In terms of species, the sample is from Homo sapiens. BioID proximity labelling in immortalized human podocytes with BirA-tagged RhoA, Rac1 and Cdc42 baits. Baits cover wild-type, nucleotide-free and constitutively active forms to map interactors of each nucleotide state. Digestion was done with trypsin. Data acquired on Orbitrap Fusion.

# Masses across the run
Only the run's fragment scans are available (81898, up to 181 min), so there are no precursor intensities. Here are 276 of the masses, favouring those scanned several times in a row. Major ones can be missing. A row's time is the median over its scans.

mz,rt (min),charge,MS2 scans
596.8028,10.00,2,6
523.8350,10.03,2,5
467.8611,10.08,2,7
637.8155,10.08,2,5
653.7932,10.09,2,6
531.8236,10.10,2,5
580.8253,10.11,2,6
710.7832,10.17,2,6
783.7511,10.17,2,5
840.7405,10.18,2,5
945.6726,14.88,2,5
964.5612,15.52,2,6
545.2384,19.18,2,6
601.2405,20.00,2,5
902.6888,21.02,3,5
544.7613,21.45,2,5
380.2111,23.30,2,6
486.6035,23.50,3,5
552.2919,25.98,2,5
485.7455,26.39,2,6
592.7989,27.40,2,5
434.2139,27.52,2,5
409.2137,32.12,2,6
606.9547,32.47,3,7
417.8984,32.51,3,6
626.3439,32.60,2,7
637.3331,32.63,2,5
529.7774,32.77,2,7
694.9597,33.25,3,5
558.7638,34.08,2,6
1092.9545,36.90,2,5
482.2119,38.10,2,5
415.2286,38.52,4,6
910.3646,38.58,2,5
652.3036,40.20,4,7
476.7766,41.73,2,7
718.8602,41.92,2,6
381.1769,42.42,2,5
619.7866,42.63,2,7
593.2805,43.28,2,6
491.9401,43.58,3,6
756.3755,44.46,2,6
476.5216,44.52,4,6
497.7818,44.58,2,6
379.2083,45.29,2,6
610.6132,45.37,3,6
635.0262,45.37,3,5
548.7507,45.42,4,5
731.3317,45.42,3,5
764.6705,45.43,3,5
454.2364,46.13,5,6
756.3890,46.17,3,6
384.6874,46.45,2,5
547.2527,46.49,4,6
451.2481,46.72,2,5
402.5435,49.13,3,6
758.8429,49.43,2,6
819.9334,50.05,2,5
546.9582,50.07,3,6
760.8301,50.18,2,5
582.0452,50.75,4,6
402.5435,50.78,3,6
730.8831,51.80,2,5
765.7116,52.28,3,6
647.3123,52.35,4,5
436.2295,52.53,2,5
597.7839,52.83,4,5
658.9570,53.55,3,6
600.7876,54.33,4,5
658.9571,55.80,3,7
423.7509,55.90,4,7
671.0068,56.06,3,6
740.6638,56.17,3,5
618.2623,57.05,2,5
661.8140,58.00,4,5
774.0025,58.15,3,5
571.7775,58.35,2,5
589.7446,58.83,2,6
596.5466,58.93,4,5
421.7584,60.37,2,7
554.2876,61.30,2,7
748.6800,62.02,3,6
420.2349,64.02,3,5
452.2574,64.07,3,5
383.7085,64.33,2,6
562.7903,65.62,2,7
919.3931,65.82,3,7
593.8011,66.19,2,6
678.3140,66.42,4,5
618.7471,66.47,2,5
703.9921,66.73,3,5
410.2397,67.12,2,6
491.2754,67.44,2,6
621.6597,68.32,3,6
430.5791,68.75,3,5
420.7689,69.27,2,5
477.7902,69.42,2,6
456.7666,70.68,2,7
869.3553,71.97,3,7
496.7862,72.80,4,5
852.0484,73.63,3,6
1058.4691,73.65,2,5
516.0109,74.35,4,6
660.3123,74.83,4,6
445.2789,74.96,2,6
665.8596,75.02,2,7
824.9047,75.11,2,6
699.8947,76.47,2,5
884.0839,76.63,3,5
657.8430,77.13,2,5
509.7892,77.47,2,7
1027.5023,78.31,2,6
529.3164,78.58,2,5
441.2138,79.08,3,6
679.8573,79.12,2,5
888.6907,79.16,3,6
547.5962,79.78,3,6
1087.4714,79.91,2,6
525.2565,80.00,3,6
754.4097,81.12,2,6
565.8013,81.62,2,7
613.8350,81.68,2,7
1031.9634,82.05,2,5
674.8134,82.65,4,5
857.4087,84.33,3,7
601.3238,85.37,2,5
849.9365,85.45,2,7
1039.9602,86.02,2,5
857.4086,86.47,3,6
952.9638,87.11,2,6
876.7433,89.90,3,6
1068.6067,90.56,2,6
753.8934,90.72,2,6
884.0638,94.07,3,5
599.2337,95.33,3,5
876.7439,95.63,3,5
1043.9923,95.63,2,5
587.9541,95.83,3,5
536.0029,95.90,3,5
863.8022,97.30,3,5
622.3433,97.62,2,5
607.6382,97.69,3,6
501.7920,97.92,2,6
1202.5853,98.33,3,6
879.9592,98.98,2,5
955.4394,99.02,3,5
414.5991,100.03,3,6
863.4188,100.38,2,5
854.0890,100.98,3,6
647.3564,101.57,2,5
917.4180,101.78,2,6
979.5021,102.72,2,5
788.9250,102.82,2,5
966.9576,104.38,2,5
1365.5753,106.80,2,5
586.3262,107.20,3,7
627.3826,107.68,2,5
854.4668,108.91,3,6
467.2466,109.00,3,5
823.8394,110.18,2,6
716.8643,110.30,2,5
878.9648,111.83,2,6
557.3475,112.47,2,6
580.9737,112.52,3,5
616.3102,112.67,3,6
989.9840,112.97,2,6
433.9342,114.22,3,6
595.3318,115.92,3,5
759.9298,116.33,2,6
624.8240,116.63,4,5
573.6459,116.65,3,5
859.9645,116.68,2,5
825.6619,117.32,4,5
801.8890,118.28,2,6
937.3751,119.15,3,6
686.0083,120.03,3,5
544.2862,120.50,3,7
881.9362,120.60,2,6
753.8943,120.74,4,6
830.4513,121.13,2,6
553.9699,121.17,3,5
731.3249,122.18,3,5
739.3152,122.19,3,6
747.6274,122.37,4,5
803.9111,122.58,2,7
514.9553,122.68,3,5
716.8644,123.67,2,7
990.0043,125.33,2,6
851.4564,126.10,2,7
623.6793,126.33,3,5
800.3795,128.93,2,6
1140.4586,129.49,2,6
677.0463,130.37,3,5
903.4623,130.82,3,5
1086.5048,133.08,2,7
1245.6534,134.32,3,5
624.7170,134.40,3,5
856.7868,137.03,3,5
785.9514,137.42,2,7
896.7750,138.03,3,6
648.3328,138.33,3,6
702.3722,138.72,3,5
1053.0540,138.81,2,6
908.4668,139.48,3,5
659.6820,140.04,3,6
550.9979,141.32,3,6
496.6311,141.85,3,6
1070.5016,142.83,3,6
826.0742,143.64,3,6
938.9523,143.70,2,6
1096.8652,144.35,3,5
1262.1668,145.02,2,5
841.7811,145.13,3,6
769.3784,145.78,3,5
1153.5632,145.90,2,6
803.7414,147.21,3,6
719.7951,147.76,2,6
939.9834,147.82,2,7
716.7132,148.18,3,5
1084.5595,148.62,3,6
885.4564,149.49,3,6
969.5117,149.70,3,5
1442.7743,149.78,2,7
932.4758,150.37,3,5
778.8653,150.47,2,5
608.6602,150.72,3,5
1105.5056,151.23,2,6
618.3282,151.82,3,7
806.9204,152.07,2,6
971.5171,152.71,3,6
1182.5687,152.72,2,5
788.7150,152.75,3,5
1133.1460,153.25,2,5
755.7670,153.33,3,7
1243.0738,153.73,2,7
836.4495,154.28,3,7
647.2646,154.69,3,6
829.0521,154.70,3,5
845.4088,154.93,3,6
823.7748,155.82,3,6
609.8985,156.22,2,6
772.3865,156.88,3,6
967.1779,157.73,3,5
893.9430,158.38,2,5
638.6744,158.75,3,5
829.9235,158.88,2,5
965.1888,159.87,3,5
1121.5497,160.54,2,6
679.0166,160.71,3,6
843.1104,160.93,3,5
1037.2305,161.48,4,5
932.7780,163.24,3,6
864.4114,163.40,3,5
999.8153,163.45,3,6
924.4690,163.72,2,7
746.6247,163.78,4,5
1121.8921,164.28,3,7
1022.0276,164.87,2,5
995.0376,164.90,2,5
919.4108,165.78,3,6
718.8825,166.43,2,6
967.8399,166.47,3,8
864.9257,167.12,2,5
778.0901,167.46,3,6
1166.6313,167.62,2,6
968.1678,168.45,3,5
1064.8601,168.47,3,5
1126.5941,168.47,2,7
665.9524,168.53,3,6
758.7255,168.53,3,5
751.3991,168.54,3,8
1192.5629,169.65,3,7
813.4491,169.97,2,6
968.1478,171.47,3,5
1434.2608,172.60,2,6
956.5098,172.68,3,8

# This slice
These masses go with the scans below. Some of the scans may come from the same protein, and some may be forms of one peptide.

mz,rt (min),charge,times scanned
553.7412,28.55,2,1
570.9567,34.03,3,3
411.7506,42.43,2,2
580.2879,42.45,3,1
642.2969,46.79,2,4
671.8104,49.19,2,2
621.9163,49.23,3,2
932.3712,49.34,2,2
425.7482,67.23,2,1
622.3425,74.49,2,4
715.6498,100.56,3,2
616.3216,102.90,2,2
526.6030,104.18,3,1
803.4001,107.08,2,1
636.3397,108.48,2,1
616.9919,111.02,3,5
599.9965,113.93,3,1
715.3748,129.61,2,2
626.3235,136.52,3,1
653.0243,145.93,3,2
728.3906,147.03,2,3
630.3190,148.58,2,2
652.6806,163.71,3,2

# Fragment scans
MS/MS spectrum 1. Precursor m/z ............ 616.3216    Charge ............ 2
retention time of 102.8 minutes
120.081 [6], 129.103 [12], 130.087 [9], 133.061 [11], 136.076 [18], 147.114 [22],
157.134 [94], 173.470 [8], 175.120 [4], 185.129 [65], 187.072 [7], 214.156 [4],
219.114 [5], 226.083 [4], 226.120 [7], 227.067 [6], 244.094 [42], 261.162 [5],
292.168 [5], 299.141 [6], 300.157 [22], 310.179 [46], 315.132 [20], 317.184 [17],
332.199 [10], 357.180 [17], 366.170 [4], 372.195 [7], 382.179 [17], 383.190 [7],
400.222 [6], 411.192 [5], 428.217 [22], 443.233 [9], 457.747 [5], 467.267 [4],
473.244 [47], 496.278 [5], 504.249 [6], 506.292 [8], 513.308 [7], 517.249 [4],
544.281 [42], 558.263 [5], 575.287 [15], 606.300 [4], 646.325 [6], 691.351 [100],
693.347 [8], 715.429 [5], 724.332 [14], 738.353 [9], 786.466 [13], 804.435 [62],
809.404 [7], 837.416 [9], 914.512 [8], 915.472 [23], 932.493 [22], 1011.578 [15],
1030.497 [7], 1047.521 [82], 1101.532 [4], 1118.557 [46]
Fragment assignments: 147.114 is y1 +K, 310.179 is y2 +Y, 473.244 is y3 +Y, 544.281 is y4 +A, 691.351 is y5 +F, 804.435 is y6 +I, 932.493 is y7 +Q, 1047.521 is y8 +D, 1118.557 is y9 +A, 185.129 is b2 +LA, 300.157 is b3 +D, 428.217 is b4 +Q, 129.103 is y1-H2O, 130.087 is y1-NH3, 292.168 is y2-H2O, 915.472 is y7-NH3, 1030.497 is y8-NH3, 1101.532 is y9-NH3, 411.192 is b4-NH3, 157.134 is a2, 400.222 is a4, 187.072 is internal-AD, 219.114 is internal-FA, 244.094 is internal-DQ, 261.162 is internal-IF, 315.132 is internal-ADQ, 332.199 is internal-IFA, 357.180 is internal-DQI, 382.179 is internal-FAY, 504.249 is internal-DQIF, 120.081 is Imm-F, 136.076 is Imm-Y
Putative IDs:
* LADQIFAYYK [0.99]
From: Cytoplasmic FMR1-interacting protein 1 (CYFIP1, Q7L576) (or a close relative)

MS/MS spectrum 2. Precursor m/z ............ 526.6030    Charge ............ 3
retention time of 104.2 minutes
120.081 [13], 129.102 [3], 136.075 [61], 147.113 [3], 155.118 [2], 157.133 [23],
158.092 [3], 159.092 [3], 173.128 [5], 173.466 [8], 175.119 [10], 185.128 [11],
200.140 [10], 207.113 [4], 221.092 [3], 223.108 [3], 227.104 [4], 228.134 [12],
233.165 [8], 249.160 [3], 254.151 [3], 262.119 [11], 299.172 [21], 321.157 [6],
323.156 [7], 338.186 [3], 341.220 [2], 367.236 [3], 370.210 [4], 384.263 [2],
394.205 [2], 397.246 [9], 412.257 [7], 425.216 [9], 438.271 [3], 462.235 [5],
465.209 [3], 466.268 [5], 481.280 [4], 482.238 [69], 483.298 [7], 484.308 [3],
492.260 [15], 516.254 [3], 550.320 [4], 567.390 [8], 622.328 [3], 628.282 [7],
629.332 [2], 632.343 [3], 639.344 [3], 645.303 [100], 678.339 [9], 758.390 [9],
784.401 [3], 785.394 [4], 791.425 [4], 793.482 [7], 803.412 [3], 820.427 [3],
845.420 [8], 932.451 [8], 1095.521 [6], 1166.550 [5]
Fragment assignments: 175.119 is y1 +R, 338.186 is y2 +Y, 425.216 is y3 +S, 482.238 is y4 +G, 645.303 is y5 +Y, 323.156 is y5^2, 758.390 is y6 +I, 845.420 is y7 +S, 932.451 is y8 +S, 1095.521 is y9 +Y, 1166.550 is y10 +A, 185.128 is b2 +AL, 299.172 is b3 +N, 412.257 is b4 +L, 483.298 is b5 +A, 820.427 is b8 +YSS, 158.092 is y1-NH3, 321.157 is y2-NH3, 465.209 is y4-NH3, 628.282 is y5-NH3, 466.268 is b5-NH3, 629.332 is b6-NH3, 803.412 is b8-NH3, 157.133 is a2, 384.263 is a4, 200.140 is internal-LN-CO, 221.092 is internal-YG, 228.134 is internal-LN, 341.220 is internal-LNL, 462.235 is internal-NLAY, 136.075 is Imm-Y
Putative IDs:
* ALNLAYSSIYGSYR [0.99]
From: Cytoplasmic FMR1-interacting protein 1 (CYFIP1, Q7L576)

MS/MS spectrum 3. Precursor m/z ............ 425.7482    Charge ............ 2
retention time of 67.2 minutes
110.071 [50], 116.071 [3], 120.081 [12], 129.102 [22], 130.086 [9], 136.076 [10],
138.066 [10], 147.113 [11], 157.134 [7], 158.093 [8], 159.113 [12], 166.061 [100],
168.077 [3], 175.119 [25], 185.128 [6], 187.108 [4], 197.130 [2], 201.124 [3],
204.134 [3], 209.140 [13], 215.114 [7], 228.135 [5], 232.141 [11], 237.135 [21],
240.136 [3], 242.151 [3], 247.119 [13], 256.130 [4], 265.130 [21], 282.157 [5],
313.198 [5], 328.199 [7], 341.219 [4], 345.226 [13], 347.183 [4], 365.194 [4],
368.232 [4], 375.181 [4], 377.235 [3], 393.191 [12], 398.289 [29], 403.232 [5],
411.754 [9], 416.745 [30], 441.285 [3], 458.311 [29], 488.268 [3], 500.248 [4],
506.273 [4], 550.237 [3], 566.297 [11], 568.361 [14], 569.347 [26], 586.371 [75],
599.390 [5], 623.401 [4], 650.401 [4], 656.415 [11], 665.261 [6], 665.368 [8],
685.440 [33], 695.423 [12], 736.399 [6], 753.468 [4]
Fragment assignments: 175.119 is y1 +R, 232.141 is y2 +G, 345.226 is y3 +L, 458.311 is y4 +L, 586.371 is y5 +Q, 685.440 is y6 +V, 166.061 is b1 +[Formyl]-H, 265.130 is b2 +V, 393.191 is b3 +Q, 506.273 is b4 +L, 158.093 is y1-NH3, 215.114 is y2-NH3, 328.199 is y3-NH3, 441.285 is y4-NH3, 569.347 is y5-NH3, 247.119 is b2-H2O, 375.181 is b3-H2O, 488.268 is b4-H2O, 138.066 is a1, 237.135 is a2, 365.194 is a3, 416.745 is prec-H2O^2, 228.135 is internal-VQ, 242.151 is internal-QL, 341.219 is internal-VQL, 110.071 is Imm-H
Putative IDs:
* [Formyl]-HVQLLGR [0.90]
From: Cytoplasmic FMR1-interacting protein 1 (CYFIP1, Q7L576) (or a close relative)

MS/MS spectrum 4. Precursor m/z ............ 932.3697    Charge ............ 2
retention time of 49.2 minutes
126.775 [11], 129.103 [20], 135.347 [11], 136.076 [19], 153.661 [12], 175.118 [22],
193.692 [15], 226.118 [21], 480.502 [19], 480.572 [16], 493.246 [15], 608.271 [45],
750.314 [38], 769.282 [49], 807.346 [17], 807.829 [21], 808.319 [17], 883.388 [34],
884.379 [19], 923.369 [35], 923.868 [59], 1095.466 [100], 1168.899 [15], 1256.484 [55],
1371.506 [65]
Fragment assignments: 175.118 is y1 +R, 883.388 is y7, 1095.466 is y9 +PD, 1256.484 is y10 +C[Carboxymethyl], 1371.506 is y11 +D, 750.314 is y12^2 +K, 493.246 is b4, 608.271 is b5 +D, 769.282 is b6 +C[Carboxymethyl], 923.369 is prec-H2O^2, 923.868 is prec-NH3^2, 136.076 is Imm-Y
Putative IDs:
* YSNKDC[Carboxymethyl]PDSAEEYER [0.90]
From: Cytoplasmic FMR1-interacting protein 1 (CYFIP1, Q7L576)

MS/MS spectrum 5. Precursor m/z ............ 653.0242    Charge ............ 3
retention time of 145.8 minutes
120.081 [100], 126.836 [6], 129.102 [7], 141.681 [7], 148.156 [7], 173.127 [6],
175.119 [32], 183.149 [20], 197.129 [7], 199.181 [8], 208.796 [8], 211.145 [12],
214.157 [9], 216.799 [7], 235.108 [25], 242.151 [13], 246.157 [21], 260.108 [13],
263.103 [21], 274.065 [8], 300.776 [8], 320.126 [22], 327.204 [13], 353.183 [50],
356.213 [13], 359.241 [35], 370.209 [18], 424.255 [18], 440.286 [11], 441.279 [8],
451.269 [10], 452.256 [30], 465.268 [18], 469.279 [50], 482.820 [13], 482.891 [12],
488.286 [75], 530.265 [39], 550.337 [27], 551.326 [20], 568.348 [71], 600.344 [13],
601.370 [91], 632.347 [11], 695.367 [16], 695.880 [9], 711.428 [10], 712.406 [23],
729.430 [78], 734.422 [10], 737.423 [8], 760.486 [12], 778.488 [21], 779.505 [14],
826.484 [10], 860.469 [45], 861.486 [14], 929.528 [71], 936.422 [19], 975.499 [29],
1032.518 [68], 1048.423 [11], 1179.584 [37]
Fragment assignments: 175.119 is y1 +R, 246.157 is y2 +A, 359.241 is y3 +L, 488.286 is y4 +E, 601.370 is y5 +I, 729.430 is y6 +Q, 860.469 is y7 +M, 975.499 is y8 +D, 1032.518 is y9 +G, 1179.584 is y10 +F, 695.367 is y12^2 +PL, 242.151 is b2 +QL, 370.209 is b3 +Q, 469.279 is b4 +V, 568.348 is b5 +V, 778.488 is b7 +PL, 712.406 is y6-NH3, 356.213 is y6-H2O^2, 353.183 is b3-NH3, 451.269 is b4-H2O, 452.256 is b4-NH3, 550.337 is b5-H2O, 551.326 is b5-NH3, 214.157 is a2, 183.149 is internal-PL-CO, 197.129 is internal-VP, 211.145 is internal-PL, 260.108 is internal-MQ, 320.126 is internal-FGD, 327.204 is internal-QVV, 424.255 is internal-QVVP, 440.286 is internal-LQVV, 530.265 is internal-PLFGD, 120.081 is Imm-F
Putative IDs:
* QLQVVPLFGDMQIELAR [0.99]
From: Cytoplasmic FMR1-interacting protein 1 (CYFIP1, Q7L576) (or a close relative)

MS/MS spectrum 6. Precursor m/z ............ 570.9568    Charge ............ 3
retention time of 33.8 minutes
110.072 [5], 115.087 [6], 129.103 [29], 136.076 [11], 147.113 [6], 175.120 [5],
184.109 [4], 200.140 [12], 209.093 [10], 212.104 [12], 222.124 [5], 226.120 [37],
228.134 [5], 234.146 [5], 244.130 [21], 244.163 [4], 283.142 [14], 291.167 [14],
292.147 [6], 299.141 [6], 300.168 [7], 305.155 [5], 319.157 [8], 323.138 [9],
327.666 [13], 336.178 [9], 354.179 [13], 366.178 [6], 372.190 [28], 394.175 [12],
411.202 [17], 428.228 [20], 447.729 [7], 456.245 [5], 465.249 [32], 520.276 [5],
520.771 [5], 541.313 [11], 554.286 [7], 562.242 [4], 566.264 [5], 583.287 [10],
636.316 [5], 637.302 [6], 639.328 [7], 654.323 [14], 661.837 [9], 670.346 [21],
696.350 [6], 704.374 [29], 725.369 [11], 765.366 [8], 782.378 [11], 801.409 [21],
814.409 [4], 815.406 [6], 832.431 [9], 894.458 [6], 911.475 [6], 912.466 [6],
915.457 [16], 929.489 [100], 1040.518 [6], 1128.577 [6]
Fragment assignments: 147.113 is y1 +K, 234.146 is y2 +S, 291.167 is y3 +G, 428.228 is y4 +H, 541.313 is y5 +L, 704.374 is y6 +Y, 832.431 is y7 +Q, 929.489 is y8 +P, 465.249 is y8^2, 1128.577 is y10 +AQ, 670.346 is y12^2 +PN, 244.130 is b2 +DK, 372.190 is b3 +Q, 583.287 is b5 +PN, 292.147 is b5^2, 654.323 is b6 +A, 327.666 is b6^2, 782.378 is b7 +Q, 129.103 is y1-H2O, 411.202 is y4-NH3, 815.406 is y7-NH3, 911.475 is y8-H2O, 912.466 is y8-NH3, 456.245 is y8-H2O^2, 1040.518 is y9-NH3, 520.276 is y9-H2O^2, 520.771 is y9-NH3^2, 661.837 is y12-NH3^2, 725.369 is y13-H2O^2, 226.120 is b2-H2O, 354.179 is b3-H2O, 566.264 is b5-NH3, 283.142 is b5-H2O^2, 636.316 is b6-H2O, 637.302 is b6-NH3, 184.109 is internal-PN-CO, 212.104 is internal-PN, 639.328 is internal-PQYLH, 696.350 is internal-PQYLHG, 110.072 is Imm-H, 136.076 is Imm-Y
Putative IDs:
* DKQPNAQPQYLHGSK [0.99]
From: Cytoplasmic FMR1-interacting protein 1 (CYFIP1, Q7L576)

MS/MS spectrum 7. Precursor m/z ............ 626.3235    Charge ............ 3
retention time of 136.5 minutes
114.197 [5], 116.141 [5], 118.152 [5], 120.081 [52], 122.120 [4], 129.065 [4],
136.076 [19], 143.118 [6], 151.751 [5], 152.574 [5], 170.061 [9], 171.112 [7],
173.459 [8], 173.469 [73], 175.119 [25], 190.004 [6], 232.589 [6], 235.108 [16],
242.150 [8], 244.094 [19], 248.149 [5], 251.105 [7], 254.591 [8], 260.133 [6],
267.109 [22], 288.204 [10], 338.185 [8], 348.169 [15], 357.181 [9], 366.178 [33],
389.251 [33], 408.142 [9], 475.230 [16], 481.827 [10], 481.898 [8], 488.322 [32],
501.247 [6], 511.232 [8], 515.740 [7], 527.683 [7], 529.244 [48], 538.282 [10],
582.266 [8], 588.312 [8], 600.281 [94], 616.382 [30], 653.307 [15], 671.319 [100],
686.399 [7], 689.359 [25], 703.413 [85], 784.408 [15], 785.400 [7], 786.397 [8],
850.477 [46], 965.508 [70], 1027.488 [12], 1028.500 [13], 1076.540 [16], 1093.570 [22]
Fragment assignments: 175.119 is y1 +R, 288.204 is y2 +L, 389.251 is y3 +T, 488.322 is y4 +V, 616.382 is y5 +Q, 703.413 is y6 +S, 850.477 is y7 +F, 965.508 is y8 +D, 1093.570 is y9 +Q, 267.109 is b2 +[Formyl]-HT, 366.178 is b3 +V, 529.244 is b4 +Y, 600.281 is b5 +A, 671.319 is b6 +A, 784.408 is b7 +L, 1027.488 is b9 +QD, 1076.540 is y9-NH3, 538.282 is y9-H2O^2, 348.169 is b3-H2O, 511.232 is b4-H2O, 582.266 is b5-H2O, 653.307 is b6-H2O, 338.185 is a3, 501.247 is a4, 235.108 is internal-YA, 242.150 is internal-LQ, 244.094 is internal-QD, 357.181 is internal-LQD, 120.081 is Imm-F, 136.076 is Imm-Y, 1028.500 is b9 13C
Putative IDs:
* [Formyl]-HTVYAALQDFSQVTLR [0.85]
* none of these [0.15]
From: Cytoplasmic FMR1-interacting protein 1 (CYFIP1, Q7L576)

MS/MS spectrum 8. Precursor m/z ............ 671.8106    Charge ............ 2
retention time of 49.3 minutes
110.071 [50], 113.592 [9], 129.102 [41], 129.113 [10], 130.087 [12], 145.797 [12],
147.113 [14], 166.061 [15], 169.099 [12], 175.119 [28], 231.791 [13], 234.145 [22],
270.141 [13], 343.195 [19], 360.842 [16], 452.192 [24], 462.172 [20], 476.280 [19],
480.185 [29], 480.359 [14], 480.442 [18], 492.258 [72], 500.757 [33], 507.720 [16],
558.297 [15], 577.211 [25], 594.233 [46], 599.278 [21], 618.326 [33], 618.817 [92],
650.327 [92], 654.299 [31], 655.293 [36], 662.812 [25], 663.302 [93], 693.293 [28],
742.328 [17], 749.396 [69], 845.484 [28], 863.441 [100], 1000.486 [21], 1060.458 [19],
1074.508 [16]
Fragment assignments: 175.119 is y1 +R, 492.258 is y4 +PYG, 650.327 is y6 +SA, 749.396 is y7 +V, 863.441 is y8 +N, 500.757 is y9^2 +H, 480.185 is b4, 594.233 is b5 +N, 693.293 is b6 +V, 462.172 is b4-H2O, 452.192 is a4, 662.812 is prec-H2O^2, 663.302 is prec-NH3^2, 169.099 is internal-AP, 110.071 is Imm-H, 129.113 is Imm-R
Putative IDs:
* [Formyl]-EANHNVSAPYGR [0.75]
* none of these [0.25]
From: Cytoplasmic FMR1-interacting protein 1 (CYFIP1, Q7L576) (or a close relative), if the peptide is right

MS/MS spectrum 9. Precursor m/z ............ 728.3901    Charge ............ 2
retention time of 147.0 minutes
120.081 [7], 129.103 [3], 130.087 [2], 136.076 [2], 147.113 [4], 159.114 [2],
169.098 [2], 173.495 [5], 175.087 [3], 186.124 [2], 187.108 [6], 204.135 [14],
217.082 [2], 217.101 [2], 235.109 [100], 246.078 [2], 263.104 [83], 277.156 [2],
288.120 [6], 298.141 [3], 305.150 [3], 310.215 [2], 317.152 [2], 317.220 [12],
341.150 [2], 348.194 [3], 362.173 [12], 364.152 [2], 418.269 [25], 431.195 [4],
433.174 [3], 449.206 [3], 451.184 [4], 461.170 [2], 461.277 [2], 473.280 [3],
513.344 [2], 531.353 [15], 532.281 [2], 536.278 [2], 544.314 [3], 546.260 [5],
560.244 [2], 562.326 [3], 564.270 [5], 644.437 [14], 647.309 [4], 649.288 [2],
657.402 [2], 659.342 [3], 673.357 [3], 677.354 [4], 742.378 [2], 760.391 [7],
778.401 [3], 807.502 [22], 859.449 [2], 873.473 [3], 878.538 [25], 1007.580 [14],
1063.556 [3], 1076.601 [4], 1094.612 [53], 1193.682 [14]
Fragment assignments: 147.113 is y1 +K, 204.135 is y2 +G, 317.220 is y3 +L, 418.269 is y4 +T, 531.353 is y5 +I, 644.437 is y6 +L, 807.502 is y7 +Y, 878.538 is y8 +A, 1007.580 is y9 +E, 1094.612 is y10 +S, 1193.682 is y11 +V, 263.104 is b2 +DF, 362.173 is b3 +V, 449.206 is b4 +S, 649.288 is b6 +EA, 129.103 is y1-H2O, 130.087 is y1-NH3, 186.124 is y2-H2O, 187.108 is y2-NH3, 513.344 is y5-H2O, 1076.601 is y10-H2O, 431.195 is b4-H2O, 235.109 is a2, 217.082 is internal-SE, 277.156 is internal-YL, 288.120 is internal-SEA, 348.194 is internal-AYL, 364.152 is internal-EAY, 451.184 is internal-SEAY, 461.277 is internal-AYLI, 120.081 is Imm-F, 136.076 is Imm-Y
Putative IDs:
* DFVSEAYLITLGK [0.50]
* DFVSEAYLLTLGK [0.50]
The I/L forms fit the peaks equally well.
From: Cytoplasmic FMR1-interacting protein 1 (CYFIP1, Q7L576) (or a close relative)

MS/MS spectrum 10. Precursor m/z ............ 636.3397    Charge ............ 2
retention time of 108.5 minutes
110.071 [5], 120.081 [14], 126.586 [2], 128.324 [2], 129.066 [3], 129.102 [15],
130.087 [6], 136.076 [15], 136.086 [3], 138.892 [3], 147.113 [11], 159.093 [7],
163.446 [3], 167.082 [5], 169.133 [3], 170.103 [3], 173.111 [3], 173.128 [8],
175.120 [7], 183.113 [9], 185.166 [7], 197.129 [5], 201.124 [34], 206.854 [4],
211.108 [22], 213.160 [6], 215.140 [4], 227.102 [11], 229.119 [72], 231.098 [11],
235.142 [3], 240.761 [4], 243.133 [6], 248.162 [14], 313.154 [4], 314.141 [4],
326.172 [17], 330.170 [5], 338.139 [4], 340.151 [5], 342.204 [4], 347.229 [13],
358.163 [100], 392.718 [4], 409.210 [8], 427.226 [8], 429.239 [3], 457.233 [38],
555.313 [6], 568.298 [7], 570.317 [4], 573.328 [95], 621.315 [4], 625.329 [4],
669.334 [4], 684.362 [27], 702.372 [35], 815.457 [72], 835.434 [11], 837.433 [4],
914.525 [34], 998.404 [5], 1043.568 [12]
Fragment assignments: 147.113 is y1 +K, 248.162 is y2 +T, 347.229 is y3 +V, 573.328 is y5 +PE, 702.372 is y6 +E, 815.457 is y7 +L, 914.525 is y8 +V, 1043.568 is y9 +E, 229.119 is b2 +[Formyl]-TV, 358.163 is b3 +E, 457.233 is b4 +V, 570.317 is b5 +L, 129.102 is y1-H2O, 130.087 is y1-NH3, 555.313 is y5-H2O, 684.362 is y6-H2O, 211.108 is b2-H2O, 340.151 is b3-H2O, 201.124 is a2, 330.170 is a3, 429.239 is a4, 185.166 is internal-VL-CO, 213.160 is internal-VL, 215.140 is internal-LE-CO, 227.102 is internal-EP, 243.133 is internal-LE, 326.172 is internal-PEV, 342.204 is internal-EVL
Putative IDs:
* [Formyl]-TVEVLEPEVTK [0.90]
From: Cytoplasmic FMR1-interacting protein 1 (CYFIP1, Q7L576) (or a close relative)

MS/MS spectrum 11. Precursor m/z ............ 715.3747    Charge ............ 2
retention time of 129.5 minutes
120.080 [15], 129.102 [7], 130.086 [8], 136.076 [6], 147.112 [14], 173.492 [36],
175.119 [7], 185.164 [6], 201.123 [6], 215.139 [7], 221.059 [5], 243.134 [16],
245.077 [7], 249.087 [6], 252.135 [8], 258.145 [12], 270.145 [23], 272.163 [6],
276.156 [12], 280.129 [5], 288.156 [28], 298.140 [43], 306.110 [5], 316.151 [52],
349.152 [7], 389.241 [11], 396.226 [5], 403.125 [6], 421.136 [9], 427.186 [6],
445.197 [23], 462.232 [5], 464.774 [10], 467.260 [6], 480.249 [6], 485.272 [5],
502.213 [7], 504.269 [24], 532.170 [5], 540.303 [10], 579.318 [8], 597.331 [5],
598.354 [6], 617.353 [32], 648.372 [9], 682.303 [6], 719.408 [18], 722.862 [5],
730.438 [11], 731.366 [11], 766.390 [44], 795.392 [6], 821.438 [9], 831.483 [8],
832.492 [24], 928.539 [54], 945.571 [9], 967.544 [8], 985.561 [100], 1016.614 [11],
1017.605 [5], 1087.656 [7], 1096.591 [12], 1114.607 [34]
Fragment assignments: 147.112 is y1 +K, 276.156 is y2 +E, 389.241 is y3 +I, 504.269 is y4 +D, 617.353 is y5 +L, 730.438 is y6 +I, 831.483 is y7 +T, 928.539 is y8 +P, 464.774 is y8^2, 985.561 is y9 +G, 1114.607 is y10 +E, 316.151 is b3 +[Formyl]-SSL, 445.197 is b4 +E, 502.213 is b5 +G, 129.102 is y1-H2O, 130.086 is y1-NH3, 258.145 is y2-H2O, 967.544 is y9-H2O, 1096.591 is y10-H2O, 298.140 is b3-H2O, 427.186 is b4-H2O, 682.303 is b7-H2O, 795.392 is b8-H2O, 288.156 is a3, 201.123 is internal-SL, 215.139 is internal-TI, 243.134 is internal-LE, 540.303 is internal-PTILD
Putative IDs:
* [Formyl]-SSLEGPTILDIEK [0.60]
* S[Formyl]SLEGPTILDIEK [0.15]
* SS[Formyl]LEGPTILDIEK [0.15]
The site of the modification is ambiguous.
From: Cytoplasmic FMR1-interacting protein 1 (CYFIP1, Q7L576)

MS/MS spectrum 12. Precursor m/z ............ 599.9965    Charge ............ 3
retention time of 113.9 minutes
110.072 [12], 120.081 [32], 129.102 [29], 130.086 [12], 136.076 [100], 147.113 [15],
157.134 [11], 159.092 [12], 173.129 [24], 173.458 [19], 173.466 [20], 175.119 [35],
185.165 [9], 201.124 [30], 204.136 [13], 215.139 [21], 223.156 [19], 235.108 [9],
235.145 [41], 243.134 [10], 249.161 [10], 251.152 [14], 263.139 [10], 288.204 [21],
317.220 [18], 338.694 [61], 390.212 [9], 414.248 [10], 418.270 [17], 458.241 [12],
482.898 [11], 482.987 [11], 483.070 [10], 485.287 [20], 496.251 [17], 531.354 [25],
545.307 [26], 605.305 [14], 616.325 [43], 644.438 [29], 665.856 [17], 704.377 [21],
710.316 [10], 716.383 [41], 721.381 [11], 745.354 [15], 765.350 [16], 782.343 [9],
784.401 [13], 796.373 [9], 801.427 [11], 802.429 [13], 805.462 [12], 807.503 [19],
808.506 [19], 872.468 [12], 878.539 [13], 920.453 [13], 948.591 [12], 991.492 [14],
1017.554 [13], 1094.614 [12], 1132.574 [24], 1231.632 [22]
Fragment assignments: 147.113 is y1 +K, 204.136 is y2 +G, 317.220 is y3 +L, 418.270 is y4 +T, 531.354 is y5 +I, 644.438 is y6 +L, 807.503 is y7 +Y, 878.539 is y8 +A, 1094.614 is y10 +SE, 458.241 is b3 +RK[Carboxymethyl]D, 605.305 is b4 +F, 704.377 is b5 +V, 920.453 is b7 +SE, 991.492 is b8 +A, 496.251 is b8^2, 129.102 is y1-H2O, 130.086 is y1-NH3, 201.124 is y4-NH3^2, 120.081 is Imm-F, 136.076 is Imm-Y, 808.506 is y7 13C
Putative IDs:
* RK[Carboxymethyl]DFVSEAYLITLGK [0.35]
* RK[Carboxymethyl]DFVSEAYLLTLGK [0.35]
* none of these [0.30]
The I/L forms fit the peaks equally well.
From: Cytoplasmic FMR1-interacting protein 1 (CYFIP1, Q7L576) (or a close relative), if the peptide is right

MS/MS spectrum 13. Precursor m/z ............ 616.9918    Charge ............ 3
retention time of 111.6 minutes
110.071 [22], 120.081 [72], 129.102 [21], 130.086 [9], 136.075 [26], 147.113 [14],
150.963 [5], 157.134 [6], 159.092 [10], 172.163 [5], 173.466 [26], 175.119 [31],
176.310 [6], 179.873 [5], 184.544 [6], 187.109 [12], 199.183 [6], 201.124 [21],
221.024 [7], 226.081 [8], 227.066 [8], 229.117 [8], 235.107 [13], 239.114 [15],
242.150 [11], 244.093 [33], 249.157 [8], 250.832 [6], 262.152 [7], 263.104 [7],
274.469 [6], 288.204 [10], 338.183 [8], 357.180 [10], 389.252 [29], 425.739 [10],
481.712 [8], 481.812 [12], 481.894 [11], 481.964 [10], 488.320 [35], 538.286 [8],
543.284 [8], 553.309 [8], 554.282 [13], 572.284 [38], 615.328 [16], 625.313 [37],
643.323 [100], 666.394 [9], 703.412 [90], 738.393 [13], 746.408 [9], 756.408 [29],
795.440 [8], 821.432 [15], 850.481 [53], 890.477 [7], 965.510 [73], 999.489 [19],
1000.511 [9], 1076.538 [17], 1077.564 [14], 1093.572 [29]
Compared with scan 7, the neutral mass is about 28.00 Da lighter. Recurring here: scan 7's y1, y2, y3, y4, y6, y7, y8 and y9. Moved by the same mass: that scan's b2 to 239.114, b3 to 338.183, b5 to 572.284, b6 to 643.323, b7 to 756.408.
Fragment assignments: 175.119 is y1 +R, 288.204 is y2 +L, 389.252 is y3 +T, 488.320 is y4 +V, 703.412 is y6 +SQ, 850.481 is y7 +F, 425.739 is y7^2, 965.510 is y8 +D, 1093.572 is y9 +Q, 239.114 is b2 +HT, 338.183 is b3 +V, 572.284 is b5 +YA, 643.323 is b6 +A, 756.408 is b7 +L, 999.489 is b9 +QD, 1076.538 is y9-NH3, 538.286 is y9-H2O^2, 625.313 is b6-H2O, 738.393 is b7-H2O, 615.328 is a6, 201.124 is internal-TV, 235.107 is internal-YA, 242.150 is internal-LQ, 244.093 is internal-QD, 263.104 is internal-DF, 357.180 is internal-LQD, 110.071 is Imm-H, 120.081 is Imm-F, 136.075 is Imm-Y
Putative IDs:
* HTVYAALQDFSQVTLR [0.99]
From: Cytoplasmic FMR1-interacting protein 1 (CYFIP1, Q7L576)

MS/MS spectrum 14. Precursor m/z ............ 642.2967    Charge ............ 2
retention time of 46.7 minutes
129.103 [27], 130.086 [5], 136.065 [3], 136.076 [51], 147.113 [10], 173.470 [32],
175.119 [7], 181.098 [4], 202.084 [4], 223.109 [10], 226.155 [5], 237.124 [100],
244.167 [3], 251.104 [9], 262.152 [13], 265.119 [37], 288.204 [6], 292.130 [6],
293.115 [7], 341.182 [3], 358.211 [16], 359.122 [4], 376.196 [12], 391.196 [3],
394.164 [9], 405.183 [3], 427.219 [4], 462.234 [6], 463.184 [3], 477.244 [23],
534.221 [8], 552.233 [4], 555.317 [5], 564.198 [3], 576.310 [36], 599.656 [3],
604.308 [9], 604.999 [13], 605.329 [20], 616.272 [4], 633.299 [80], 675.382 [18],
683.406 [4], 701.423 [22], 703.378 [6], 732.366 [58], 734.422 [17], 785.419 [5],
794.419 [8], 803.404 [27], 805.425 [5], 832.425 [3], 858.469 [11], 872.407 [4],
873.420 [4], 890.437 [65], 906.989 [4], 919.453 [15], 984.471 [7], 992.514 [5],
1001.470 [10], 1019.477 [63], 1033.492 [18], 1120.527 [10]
Fragment assignments: 175.119 is y1 +R, 376.196 is y4 +GSG, 477.244 is y5 +T, 576.310 is y6 +V, 675.382 is y7 +V, 919.453 is y9 +S[Formyl]E, 1033.492 is y10 +N, 1120.527 is y11 +S, 251.104 is b2 +YS, 223.109 is a2, 633.299 is prec-H2O^2, 202.084 is internal-GSG, 359.122 is internal-NS[Formyl]E, 136.076 is Imm-Y
Putative IDs:
* YSNS[Formyl]EVVTGSGR [0.65]
* none of these [0.35]
From: Cytoplasmic FMR1-interacting protein 1 (CYFIP1, Q7L576), if the peptide is right

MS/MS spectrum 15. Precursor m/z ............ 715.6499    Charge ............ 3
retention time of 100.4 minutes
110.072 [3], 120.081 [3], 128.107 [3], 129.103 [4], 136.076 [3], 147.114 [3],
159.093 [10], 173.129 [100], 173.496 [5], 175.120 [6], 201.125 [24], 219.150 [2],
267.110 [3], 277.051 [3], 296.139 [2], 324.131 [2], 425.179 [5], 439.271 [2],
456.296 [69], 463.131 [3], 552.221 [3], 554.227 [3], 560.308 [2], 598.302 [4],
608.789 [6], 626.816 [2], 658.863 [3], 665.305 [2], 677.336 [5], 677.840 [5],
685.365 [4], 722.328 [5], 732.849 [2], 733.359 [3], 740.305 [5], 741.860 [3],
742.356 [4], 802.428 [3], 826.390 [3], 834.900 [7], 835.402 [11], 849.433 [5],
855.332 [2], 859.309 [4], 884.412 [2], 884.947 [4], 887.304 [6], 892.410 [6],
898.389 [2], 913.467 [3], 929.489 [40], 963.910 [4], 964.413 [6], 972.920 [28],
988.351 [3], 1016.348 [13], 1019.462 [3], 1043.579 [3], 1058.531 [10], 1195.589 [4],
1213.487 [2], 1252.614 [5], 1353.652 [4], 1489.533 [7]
Fragment assignments: 175.120 is y1 +R, 456.296 is y4 +PAL, 685.365 is y6 +ND, 929.489 is y8 +PF, 1058.531 is y9 +E, 1195.589 is y10 +H, 598.302 is y10^2, 1252.614 is y11 +G, 626.816 is y11^2, 1353.652 is y12 +T, 677.336 is y12^2, 741.860 is y13^2 +E, 834.900 is y14^2 +W, 892.410 is y15^2 +D, 972.920 is y16^2 +C[Carboxymethyl], 201.125 is b2 +TV, 439.271 is y4-NH3, 732.849 is y13-H2O^2, 826.390 is y14-NH3^2, 963.910 is y16-H2O^2, 964.413 is y16-NH3^2, 173.129 is a2, 267.110 is internal-HE, 277.051 is internal-C[Carboxymethyl]D, 296.139 is internal-TGH, 324.131 is internal-GHE, 425.179 is internal-ETGH, 463.131 is internal-C[Carboxymethyl]DW, 110.072 is Imm-H, 120.081 is Imm-F, 159.093 is Imm-W, 677.840 is y12^2 13C, 742.356 is y13^2 13C, 835.402 is y14^2 13C
Putative IDs:
* TVC[Carboxymethyl]DWETGHEPFNDPALR [0.99]
From: Cytoplasmic FMR1-interacting protein 1 (CYFIP1, Q7L576)

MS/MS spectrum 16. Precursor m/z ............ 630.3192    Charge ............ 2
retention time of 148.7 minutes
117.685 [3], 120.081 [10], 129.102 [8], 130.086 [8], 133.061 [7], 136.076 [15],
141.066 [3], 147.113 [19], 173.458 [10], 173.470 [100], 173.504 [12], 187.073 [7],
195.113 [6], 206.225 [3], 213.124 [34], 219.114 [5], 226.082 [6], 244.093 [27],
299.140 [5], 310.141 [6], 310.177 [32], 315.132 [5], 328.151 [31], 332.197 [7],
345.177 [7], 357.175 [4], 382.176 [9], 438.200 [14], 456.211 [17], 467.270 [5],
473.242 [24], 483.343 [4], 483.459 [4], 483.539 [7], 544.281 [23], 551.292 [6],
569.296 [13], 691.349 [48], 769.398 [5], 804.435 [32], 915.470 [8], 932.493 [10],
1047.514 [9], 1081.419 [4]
Relative to scan 1, this peptide measures about 28.00 Da heavier. Shared peaks include scan 1's y1, y2, y3, y4, y5, y6, y7 and y8. Shifted by that mass: that scan's b2 to 213.124, b3 to 328.151, b4 to 456.211.
Fragment assignments: 147.113 is y1 +K, 310.177 is y2 +Y, 473.242 is y3 +Y, 544.281 is y4 +A, 691.349 is y5 +F, 804.435 is y6 +I, 932.493 is y7 +Q, 1047.514 is y8 +D, 213.124 is b2 +[Formyl]-LA, 328.151 is b3 +D, 456.211 is b4 +Q, 569.296 is b5 +I, 129.102 is y1-H2O, 130.086 is y1-NH3, 915.470 is y7-NH3, 195.113 is b2-H2O, 310.141 is b3-H2O, 438.200 is b4-H2O, 769.398 is b7-H2O, 187.073 is internal-AD, 219.114 is internal-FA, 244.093 is internal-DQ, 315.132 is internal-ADQ, 332.197 is internal-IFA, 382.176 is internal-FAY, 120.081 is Imm-F, 136.076 is Imm-Y
Putative IDs:
* [Formyl]-LADQIFAYYK [0.90]
From: Cytoplasmic FMR1-interacting protein 1 (CYFIP1, Q7L576) (or a close relative)

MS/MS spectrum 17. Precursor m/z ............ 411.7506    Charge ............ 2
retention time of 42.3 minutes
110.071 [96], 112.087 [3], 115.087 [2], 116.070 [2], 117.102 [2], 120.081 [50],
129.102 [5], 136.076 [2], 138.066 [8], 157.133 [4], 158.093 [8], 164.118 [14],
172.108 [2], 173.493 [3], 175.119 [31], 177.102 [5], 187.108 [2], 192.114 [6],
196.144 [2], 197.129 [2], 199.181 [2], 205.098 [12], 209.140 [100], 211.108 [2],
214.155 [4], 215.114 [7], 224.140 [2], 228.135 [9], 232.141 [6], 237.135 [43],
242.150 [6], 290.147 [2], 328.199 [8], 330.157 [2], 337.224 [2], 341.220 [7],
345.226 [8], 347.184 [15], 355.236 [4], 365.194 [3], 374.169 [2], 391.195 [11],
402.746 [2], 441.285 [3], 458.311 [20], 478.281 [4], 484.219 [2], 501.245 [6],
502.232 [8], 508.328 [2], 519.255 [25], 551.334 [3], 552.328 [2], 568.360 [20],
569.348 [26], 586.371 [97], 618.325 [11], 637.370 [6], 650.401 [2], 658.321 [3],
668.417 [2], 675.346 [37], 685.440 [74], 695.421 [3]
Relative to scan 3, this peptide measures about 28.00 Da lighter. The peaks in common include that scan's y1, y2, y3, y4, y5 and y6. Moved by the same mass: that scan's b2 to 237.135, b3 to 365.194, b4 to 478.281.
Fragment assignments: 175.119 is y1 +R, 232.141 is y2 +G, 345.226 is y3 +L, 458.311 is y4 +L, 586.371 is y5 +Q, 685.440 is y6 +V, 237.135 is b2 +HV, 365.194 is b3 +Q, 478.281 is b4 +L, 158.093 is y1-NH3, 215.114 is y2-NH3, 328.199 is y3-NH3, 441.285 is y4-NH3, 569.348 is y5-NH3, 668.417 is y6-NH3, 347.184 is b3-H2O, 209.140 is a2, 402.746 is prec-H2O^2, 214.155 is internal-QL-CO, 228.135 is internal-VQ, 242.150 is internal-QL, 341.220 is internal-VQL, 355.236 is internal-QLL, 110.071 is Imm-H, 112.087 is Imm-R-NH3
Putative IDs:
* HVQLLGR [0.99]
From: Cytoplasmic FMR1-interacting protein 1 (CYFIP1, Q7L576) (or a close relative)

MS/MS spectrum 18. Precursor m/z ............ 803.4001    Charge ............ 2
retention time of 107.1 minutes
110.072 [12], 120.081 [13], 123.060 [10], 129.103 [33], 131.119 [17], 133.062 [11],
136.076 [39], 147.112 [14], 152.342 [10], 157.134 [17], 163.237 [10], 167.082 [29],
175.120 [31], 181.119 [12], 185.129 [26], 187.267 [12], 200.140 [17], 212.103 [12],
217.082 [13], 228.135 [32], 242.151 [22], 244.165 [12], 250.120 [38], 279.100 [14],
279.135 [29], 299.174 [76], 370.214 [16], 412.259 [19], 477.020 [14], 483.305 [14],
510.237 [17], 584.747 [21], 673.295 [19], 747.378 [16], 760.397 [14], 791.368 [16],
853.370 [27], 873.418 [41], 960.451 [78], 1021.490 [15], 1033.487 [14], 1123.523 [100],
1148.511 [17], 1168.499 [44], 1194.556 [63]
Compared with scan 2, the neutral mass is about 28.00 Da heavier. Shared peaks include that scan's b2, b3, b4, b5 and y1. Shifted by that mass: that scan's y4 to 510.237, y5 to 673.295, y7 to 873.418, y8 to 960.451, y9 to 1123.523.
Fragment assignments: 175.120 is y1 +R, 510.237 is y4 +GS[Formyl]Y, 673.295 is y5 +Y, 873.418 is y7 +SI, 960.451 is y8 +S, 1123.523 is y9 +Y, 1194.556 is y10 +A, 185.129 is b2 +AL, 299.174 is b3 +N, 412.259 is b4 +L, 483.305 is b5 +A, 157.134 is a2, 200.140 is internal-LN-CO, 228.135 is internal-LN, 279.100 is internal-S[Formyl]Y, 136.076 is Imm-Y
Putative IDs:
* ALNLAYSSIYGS[Formyl]YR [0.85]
* none of these [0.15]
From: Cytoplasmic FMR1-interacting protein 1 (CYFIP1, Q7L576)

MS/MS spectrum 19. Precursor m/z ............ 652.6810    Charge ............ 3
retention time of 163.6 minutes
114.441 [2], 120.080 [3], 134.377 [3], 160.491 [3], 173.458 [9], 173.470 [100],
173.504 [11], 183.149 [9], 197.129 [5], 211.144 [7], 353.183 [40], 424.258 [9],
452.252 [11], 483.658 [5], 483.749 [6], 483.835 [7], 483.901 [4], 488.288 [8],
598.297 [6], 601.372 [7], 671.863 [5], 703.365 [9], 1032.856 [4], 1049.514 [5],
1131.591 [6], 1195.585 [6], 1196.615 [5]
Fragment assignments: 488.288 is y4, 601.372 is y5 +I, 1195.585 is y10, 598.297 is y10^2, 703.365 is y12^2 +PL, 353.183 is b3 +[Gln->pyro-Glu]-QLQ, 452.252 is b4 +V, 1131.591 is y10-CH4SO, 197.129 is a2, 424.258 is a4, 120.080 is Imm-F
Putative IDs:
* [Gln->pyro-Glu]-QLQVVPLFGDM[Oxidation]QIELAR [0.90]
From: Cytoplasmic FMR1-interacting protein 1 (CYFIP1, Q7L576) (or a close relative)

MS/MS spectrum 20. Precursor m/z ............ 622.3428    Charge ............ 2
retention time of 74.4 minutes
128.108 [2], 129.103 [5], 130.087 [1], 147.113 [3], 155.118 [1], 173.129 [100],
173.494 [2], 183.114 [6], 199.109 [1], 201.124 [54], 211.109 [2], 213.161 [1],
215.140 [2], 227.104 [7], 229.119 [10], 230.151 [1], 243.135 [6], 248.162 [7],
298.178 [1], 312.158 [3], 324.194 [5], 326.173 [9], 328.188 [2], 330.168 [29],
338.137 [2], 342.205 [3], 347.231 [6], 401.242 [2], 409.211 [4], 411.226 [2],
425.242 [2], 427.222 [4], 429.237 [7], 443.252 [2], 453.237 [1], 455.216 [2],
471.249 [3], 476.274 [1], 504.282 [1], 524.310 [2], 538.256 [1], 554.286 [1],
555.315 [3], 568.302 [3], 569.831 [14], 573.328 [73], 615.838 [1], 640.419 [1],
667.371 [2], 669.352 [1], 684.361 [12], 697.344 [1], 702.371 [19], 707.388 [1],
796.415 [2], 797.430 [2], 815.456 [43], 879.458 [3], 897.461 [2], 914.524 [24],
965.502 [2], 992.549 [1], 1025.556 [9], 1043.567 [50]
Compared with scan 10, this peptide measures about 27.99 Da lighter. Recurring here: scan 10's y1, y2, y3, y5, y6, y7, y8 and y9. Shifted by that mass: that scan's b2 to 201.124, b3 to 330.168, b4 to 429.237.
Fragment assignments: 147.113 is y1 +K, 248.162 is y2 +T, 347.231 is y3 +V, 476.274 is y4 +E, 573.328 is y5 +P, 702.371 is y6 +E, 815.456 is y7 +L, 914.524 is y8 +V, 1043.567 is y9 +E, 201.124 is b2 +TV, 330.168 is b3 +E, 429.237 is b4 +V, 897.461 is b8, 129.103 is y1-H2O, 130.087 is y1-NH3, 230.151 is y2-H2O, 555.315 is y5-H2O, 684.361 is y6-H2O, 1025.556 is y9-H2O, 183.114 is b2-H2O, 312.158 is b3-H2O, 411.226 is b4-H2O, 524.310 is b5-H2O, 879.458 is b8-H2O, 173.129 is a2, 401.242 is a4, 199.109 is internal-EP-CO, 211.109 is internal-VE-H2O, 213.161 is internal-VL, 215.140 is internal-LE-CO, 227.104 is internal-EP, 229.119 is internal-VE, 243.135 is internal-LE, 324.194 is internal-EVL-H2O, 326.173 is internal-PEV, 328.188 is internal-VEV, 342.205 is internal-EVL, 427.222 is internal-PEVT, 455.216 is internal-EPEV, 471.249 is internal-EVLE
Putative IDs:
* TVEVLEPEVTK [0.99]
From: Cytoplasmic FMR1-interacting protein 1 (CYFIP1, Q7L576) (or a close relative)

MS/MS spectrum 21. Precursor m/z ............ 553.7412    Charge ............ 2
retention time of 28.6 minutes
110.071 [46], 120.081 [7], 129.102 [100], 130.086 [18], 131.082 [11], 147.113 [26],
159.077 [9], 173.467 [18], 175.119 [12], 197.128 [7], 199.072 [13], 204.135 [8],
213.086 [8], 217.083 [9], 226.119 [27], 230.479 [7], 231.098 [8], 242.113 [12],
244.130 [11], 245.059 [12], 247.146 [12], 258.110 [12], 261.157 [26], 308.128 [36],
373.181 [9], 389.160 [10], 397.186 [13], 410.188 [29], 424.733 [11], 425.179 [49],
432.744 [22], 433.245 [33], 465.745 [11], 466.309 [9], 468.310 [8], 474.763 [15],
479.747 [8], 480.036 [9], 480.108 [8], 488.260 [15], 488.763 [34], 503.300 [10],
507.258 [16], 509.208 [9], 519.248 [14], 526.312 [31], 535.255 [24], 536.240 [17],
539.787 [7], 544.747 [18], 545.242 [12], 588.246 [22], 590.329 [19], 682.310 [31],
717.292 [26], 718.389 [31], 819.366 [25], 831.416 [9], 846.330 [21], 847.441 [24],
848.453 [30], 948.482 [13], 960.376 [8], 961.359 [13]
Fragment assignments: 147.113 is y1 +K, 261.157 is y2 +N, 519.248 is y4 +EE, 682.310 is y5 +Y, 819.366 is y6 +H, 410.188 is y6^2, 217.083 is b2 +[Formyl]-TS, 425.179 is b4 +AH, 588.246 is b5 +Y, 717.292 is b6 +E, 846.330 is b7 +E, 960.376 is b8 +N, 129.102 is y1-H2O, 130.086 is y1-NH3, 244.130 is y2-NH3, 199.072 is b2-H2O, 397.186 is a4, 544.747 is prec-H2O^2, 110.071 is Imm-H
Putative IDs:
* [Formyl]-TSAHYEENK [0.85]
* none of these [0.15]
From: Cytoplasmic FMR1-interacting protein 1 (CYFIP1, Q7L576) (or a close relative)

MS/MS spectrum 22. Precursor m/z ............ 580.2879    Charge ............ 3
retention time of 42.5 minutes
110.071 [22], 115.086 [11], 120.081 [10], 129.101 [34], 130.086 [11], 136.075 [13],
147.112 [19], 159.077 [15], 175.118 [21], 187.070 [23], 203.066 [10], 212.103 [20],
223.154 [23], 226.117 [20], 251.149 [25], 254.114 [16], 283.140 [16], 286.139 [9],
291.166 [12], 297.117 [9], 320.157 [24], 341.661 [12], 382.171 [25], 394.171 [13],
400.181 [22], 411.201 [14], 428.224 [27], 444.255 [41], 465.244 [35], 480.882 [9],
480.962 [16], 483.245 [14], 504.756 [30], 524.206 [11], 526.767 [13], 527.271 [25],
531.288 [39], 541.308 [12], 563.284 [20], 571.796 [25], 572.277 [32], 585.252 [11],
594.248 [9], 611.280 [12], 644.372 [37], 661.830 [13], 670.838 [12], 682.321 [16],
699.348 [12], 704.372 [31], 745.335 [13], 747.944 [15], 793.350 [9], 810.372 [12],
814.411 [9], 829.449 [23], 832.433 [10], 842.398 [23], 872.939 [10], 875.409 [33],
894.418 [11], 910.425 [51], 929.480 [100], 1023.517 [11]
Against scan 6, this peptide measures about 27.99 Da heavier. Shared peaks include scan 6's y1, y3, y4, y5, y6, y7, y8 and y8^2. Shifted by that mass, divided by the ion's charge: scan 6's b3 to 400.181, b5 to 611.280, b6 to 682.321, b6^2 to 341.661, b7 to 810.372.
Fragment assignments: 147.112 is y1 +K, 291.166 is y3 +GS, 428.224 is y4 +H, 541.308 is y5 +L, 704.372 is y6 +Y, 832.433 is y7 +Q, 929.480 is y8 +P, 465.244 is y8^2, 400.181 is b3 +[Formyl]-DKQ, 611.280 is b5 +PN, 682.321 is b6 +A, 341.661 is b6^2, 810.372 is b7 +Q, 129.101 is y1-H2O, 130.086 is y1-NH3, 411.201 is y4-NH3, 661.830 is y12-NH3^2, 254.114 is b2-H2O, 382.171 is b3-H2O, 594.248 is b5-NH3, 793.350 is b7-NH3, 283.140 is internal-PNA, 110.071 is Imm-H, 136.075 is Imm-Y
Putative IDs:
* [Formyl]-DKQPNAQPQYLHGSK [0.80]
* none of these [0.20]
From: Cytoplasmic FMR1-interacting protein 1 (CYFIP1, Q7L576), if the peptide is right

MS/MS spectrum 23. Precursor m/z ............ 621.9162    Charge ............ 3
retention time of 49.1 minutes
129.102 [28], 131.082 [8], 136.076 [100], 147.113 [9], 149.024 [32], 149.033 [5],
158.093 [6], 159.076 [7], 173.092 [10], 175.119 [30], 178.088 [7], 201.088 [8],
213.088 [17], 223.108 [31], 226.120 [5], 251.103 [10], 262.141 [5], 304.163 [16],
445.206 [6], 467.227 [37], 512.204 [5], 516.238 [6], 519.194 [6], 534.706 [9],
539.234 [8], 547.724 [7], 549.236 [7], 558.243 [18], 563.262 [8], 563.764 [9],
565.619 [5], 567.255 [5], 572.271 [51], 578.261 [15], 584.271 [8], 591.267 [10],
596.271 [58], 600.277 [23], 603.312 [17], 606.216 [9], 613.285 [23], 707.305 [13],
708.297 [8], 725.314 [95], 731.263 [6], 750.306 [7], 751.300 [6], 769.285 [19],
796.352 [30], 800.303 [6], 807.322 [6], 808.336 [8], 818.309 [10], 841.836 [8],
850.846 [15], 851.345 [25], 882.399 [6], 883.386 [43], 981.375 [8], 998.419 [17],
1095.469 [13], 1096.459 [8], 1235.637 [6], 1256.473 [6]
The same neutral mass as scan 4, in a different charge state and at about the same time. Recurring here: scan 4's b6, y1, y7, y9, y10 and y12^2.
Fragment assignments: 175.119 is y1 +R, 304.163 is y2 +E, 467.227 is y3 +Y, 596.271 is y4 +E, 725.314 is y5 +E, 796.352 is y6 +A, 883.386 is y7 +S, 998.419 is y8 +D, 1095.469 is y9 +P, 1256.473 is y10 +C[Carboxymethyl], 750.306 is y12^2 +KD, 807.322 is y13^2 +N, 850.846 is y14^2 +S, 251.103 is b2 +YS, 769.285 is b6, 981.375 is b8 +PD, 534.706 is b9^2 +S, 158.093 is y1-NH3, 578.261 is y4-H2O, 707.305 is y5-H2O, 708.297 is y5-NH3, 539.234 is y9-H2O^2, 841.836 is y14-H2O^2, 223.108 is a2, 131.082 is internal-SA-CO, 159.076 is internal-SA, 173.092 is internal-AE-CO, 201.088 is internal-AE, 213.088 is internal-PD, 445.206 is internal-SNKD, 136.076 is Imm-Y, 851.345 is y14^2 13C
Putative IDs:
* YSNKDC[Carboxymethyl]PDSAEEYER [0.99]
From: Cytoplasmic FMR1-interacting protein 1 (CYFIP1, Q7L576)

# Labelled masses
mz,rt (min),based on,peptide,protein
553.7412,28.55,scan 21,[Formyl]-TSAHYEENK,CYFIP1 (or a close relative)
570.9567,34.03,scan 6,DKQPNAQPQYLHGSK,CYFIP1
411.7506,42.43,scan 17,HVQLLGR,CYFIP1 (or a close relative)
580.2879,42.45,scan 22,[Formyl]-DKQPNAQPQYLHGSK (uncertain),"CYFIP1, if the peptide is right"
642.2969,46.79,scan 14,YSNS[Formyl]EVVTGSGR (uncertain),"CYFIP1, if the peptide is right"
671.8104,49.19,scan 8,[Formyl]-EANHNVSAPYGR (uncertain),"CYFIP1 (or a close relative), if the peptide is right"
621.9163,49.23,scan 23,YSNKDC[Carboxymethyl]PDSAEEYER,CYFIP1
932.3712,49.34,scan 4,YSNKDC[Carboxymethyl]PDSAEEYER,CYFIP1
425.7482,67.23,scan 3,[Formyl]-HVQLLGR,CYFIP1 (or a close relative)
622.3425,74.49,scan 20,TVEVLEPEVTK,CYFIP1 (or a close relative)
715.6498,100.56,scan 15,TVC[Carboxymethyl]DWETGHEPFNDPALR,CYFIP1
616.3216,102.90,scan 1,LADQIFAYYK,CYFIP1 (or a close relative)
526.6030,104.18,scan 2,ALNLAYSSIYGSYR,CYFIP1
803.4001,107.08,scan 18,ALNLAYSSIYGS[Formyl]YR,CYFIP1
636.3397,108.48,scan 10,[Formyl]-TVEVLEPEVTK,CYFIP1 (or a close relative)
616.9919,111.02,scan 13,HTVYAALQDFSQVTLR,CYFIP1
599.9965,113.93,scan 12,RK[Carboxymethyl]DFVSEAYLITLGK (only a guess),"CYFIP1 (or a close relative), if the peptide is right"
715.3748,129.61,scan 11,[Formyl]-SSLEGPTILDIEK (site uncertain),CYFIP1
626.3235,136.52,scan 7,[Formyl]-HTVYAALQDFSQVTLR,CYFIP1
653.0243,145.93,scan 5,QLQVVPLFGDMQIELAR,CYFIP1 (or a close relative)
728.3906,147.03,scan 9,DFVSEAYLITLGK (I or L uncertain),CYFIP1 (or a close relative)
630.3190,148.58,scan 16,[Formyl]-LADQIFAYYK,CYFIP1 (or a close relative)
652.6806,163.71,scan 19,[Gln->pyro-Glu]-QLQVVPLFGDM[Oxidation]QIELAR,CYFIP1 (or a close relative)

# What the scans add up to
- Scans 1, 2, 3, 4, 5, 6, 7, 9, 10, 11, 13, 15, 16, 17, 18, 19, 20, 21 and 23: 12 peptides of Cytoplasmic FMR1-interacting protein 1 (CYFIP1, Q7L576). These scans cover residues 111-121, 151-163, 301-317, 321-329, 423-437, 478-493, 517-534, 582-594, 706-715, 754-760 and 878-906 of its 1253 residues. 6 of the peptides could also come from a close relative. Scans 8, 12, 14 and 22 may belong here too.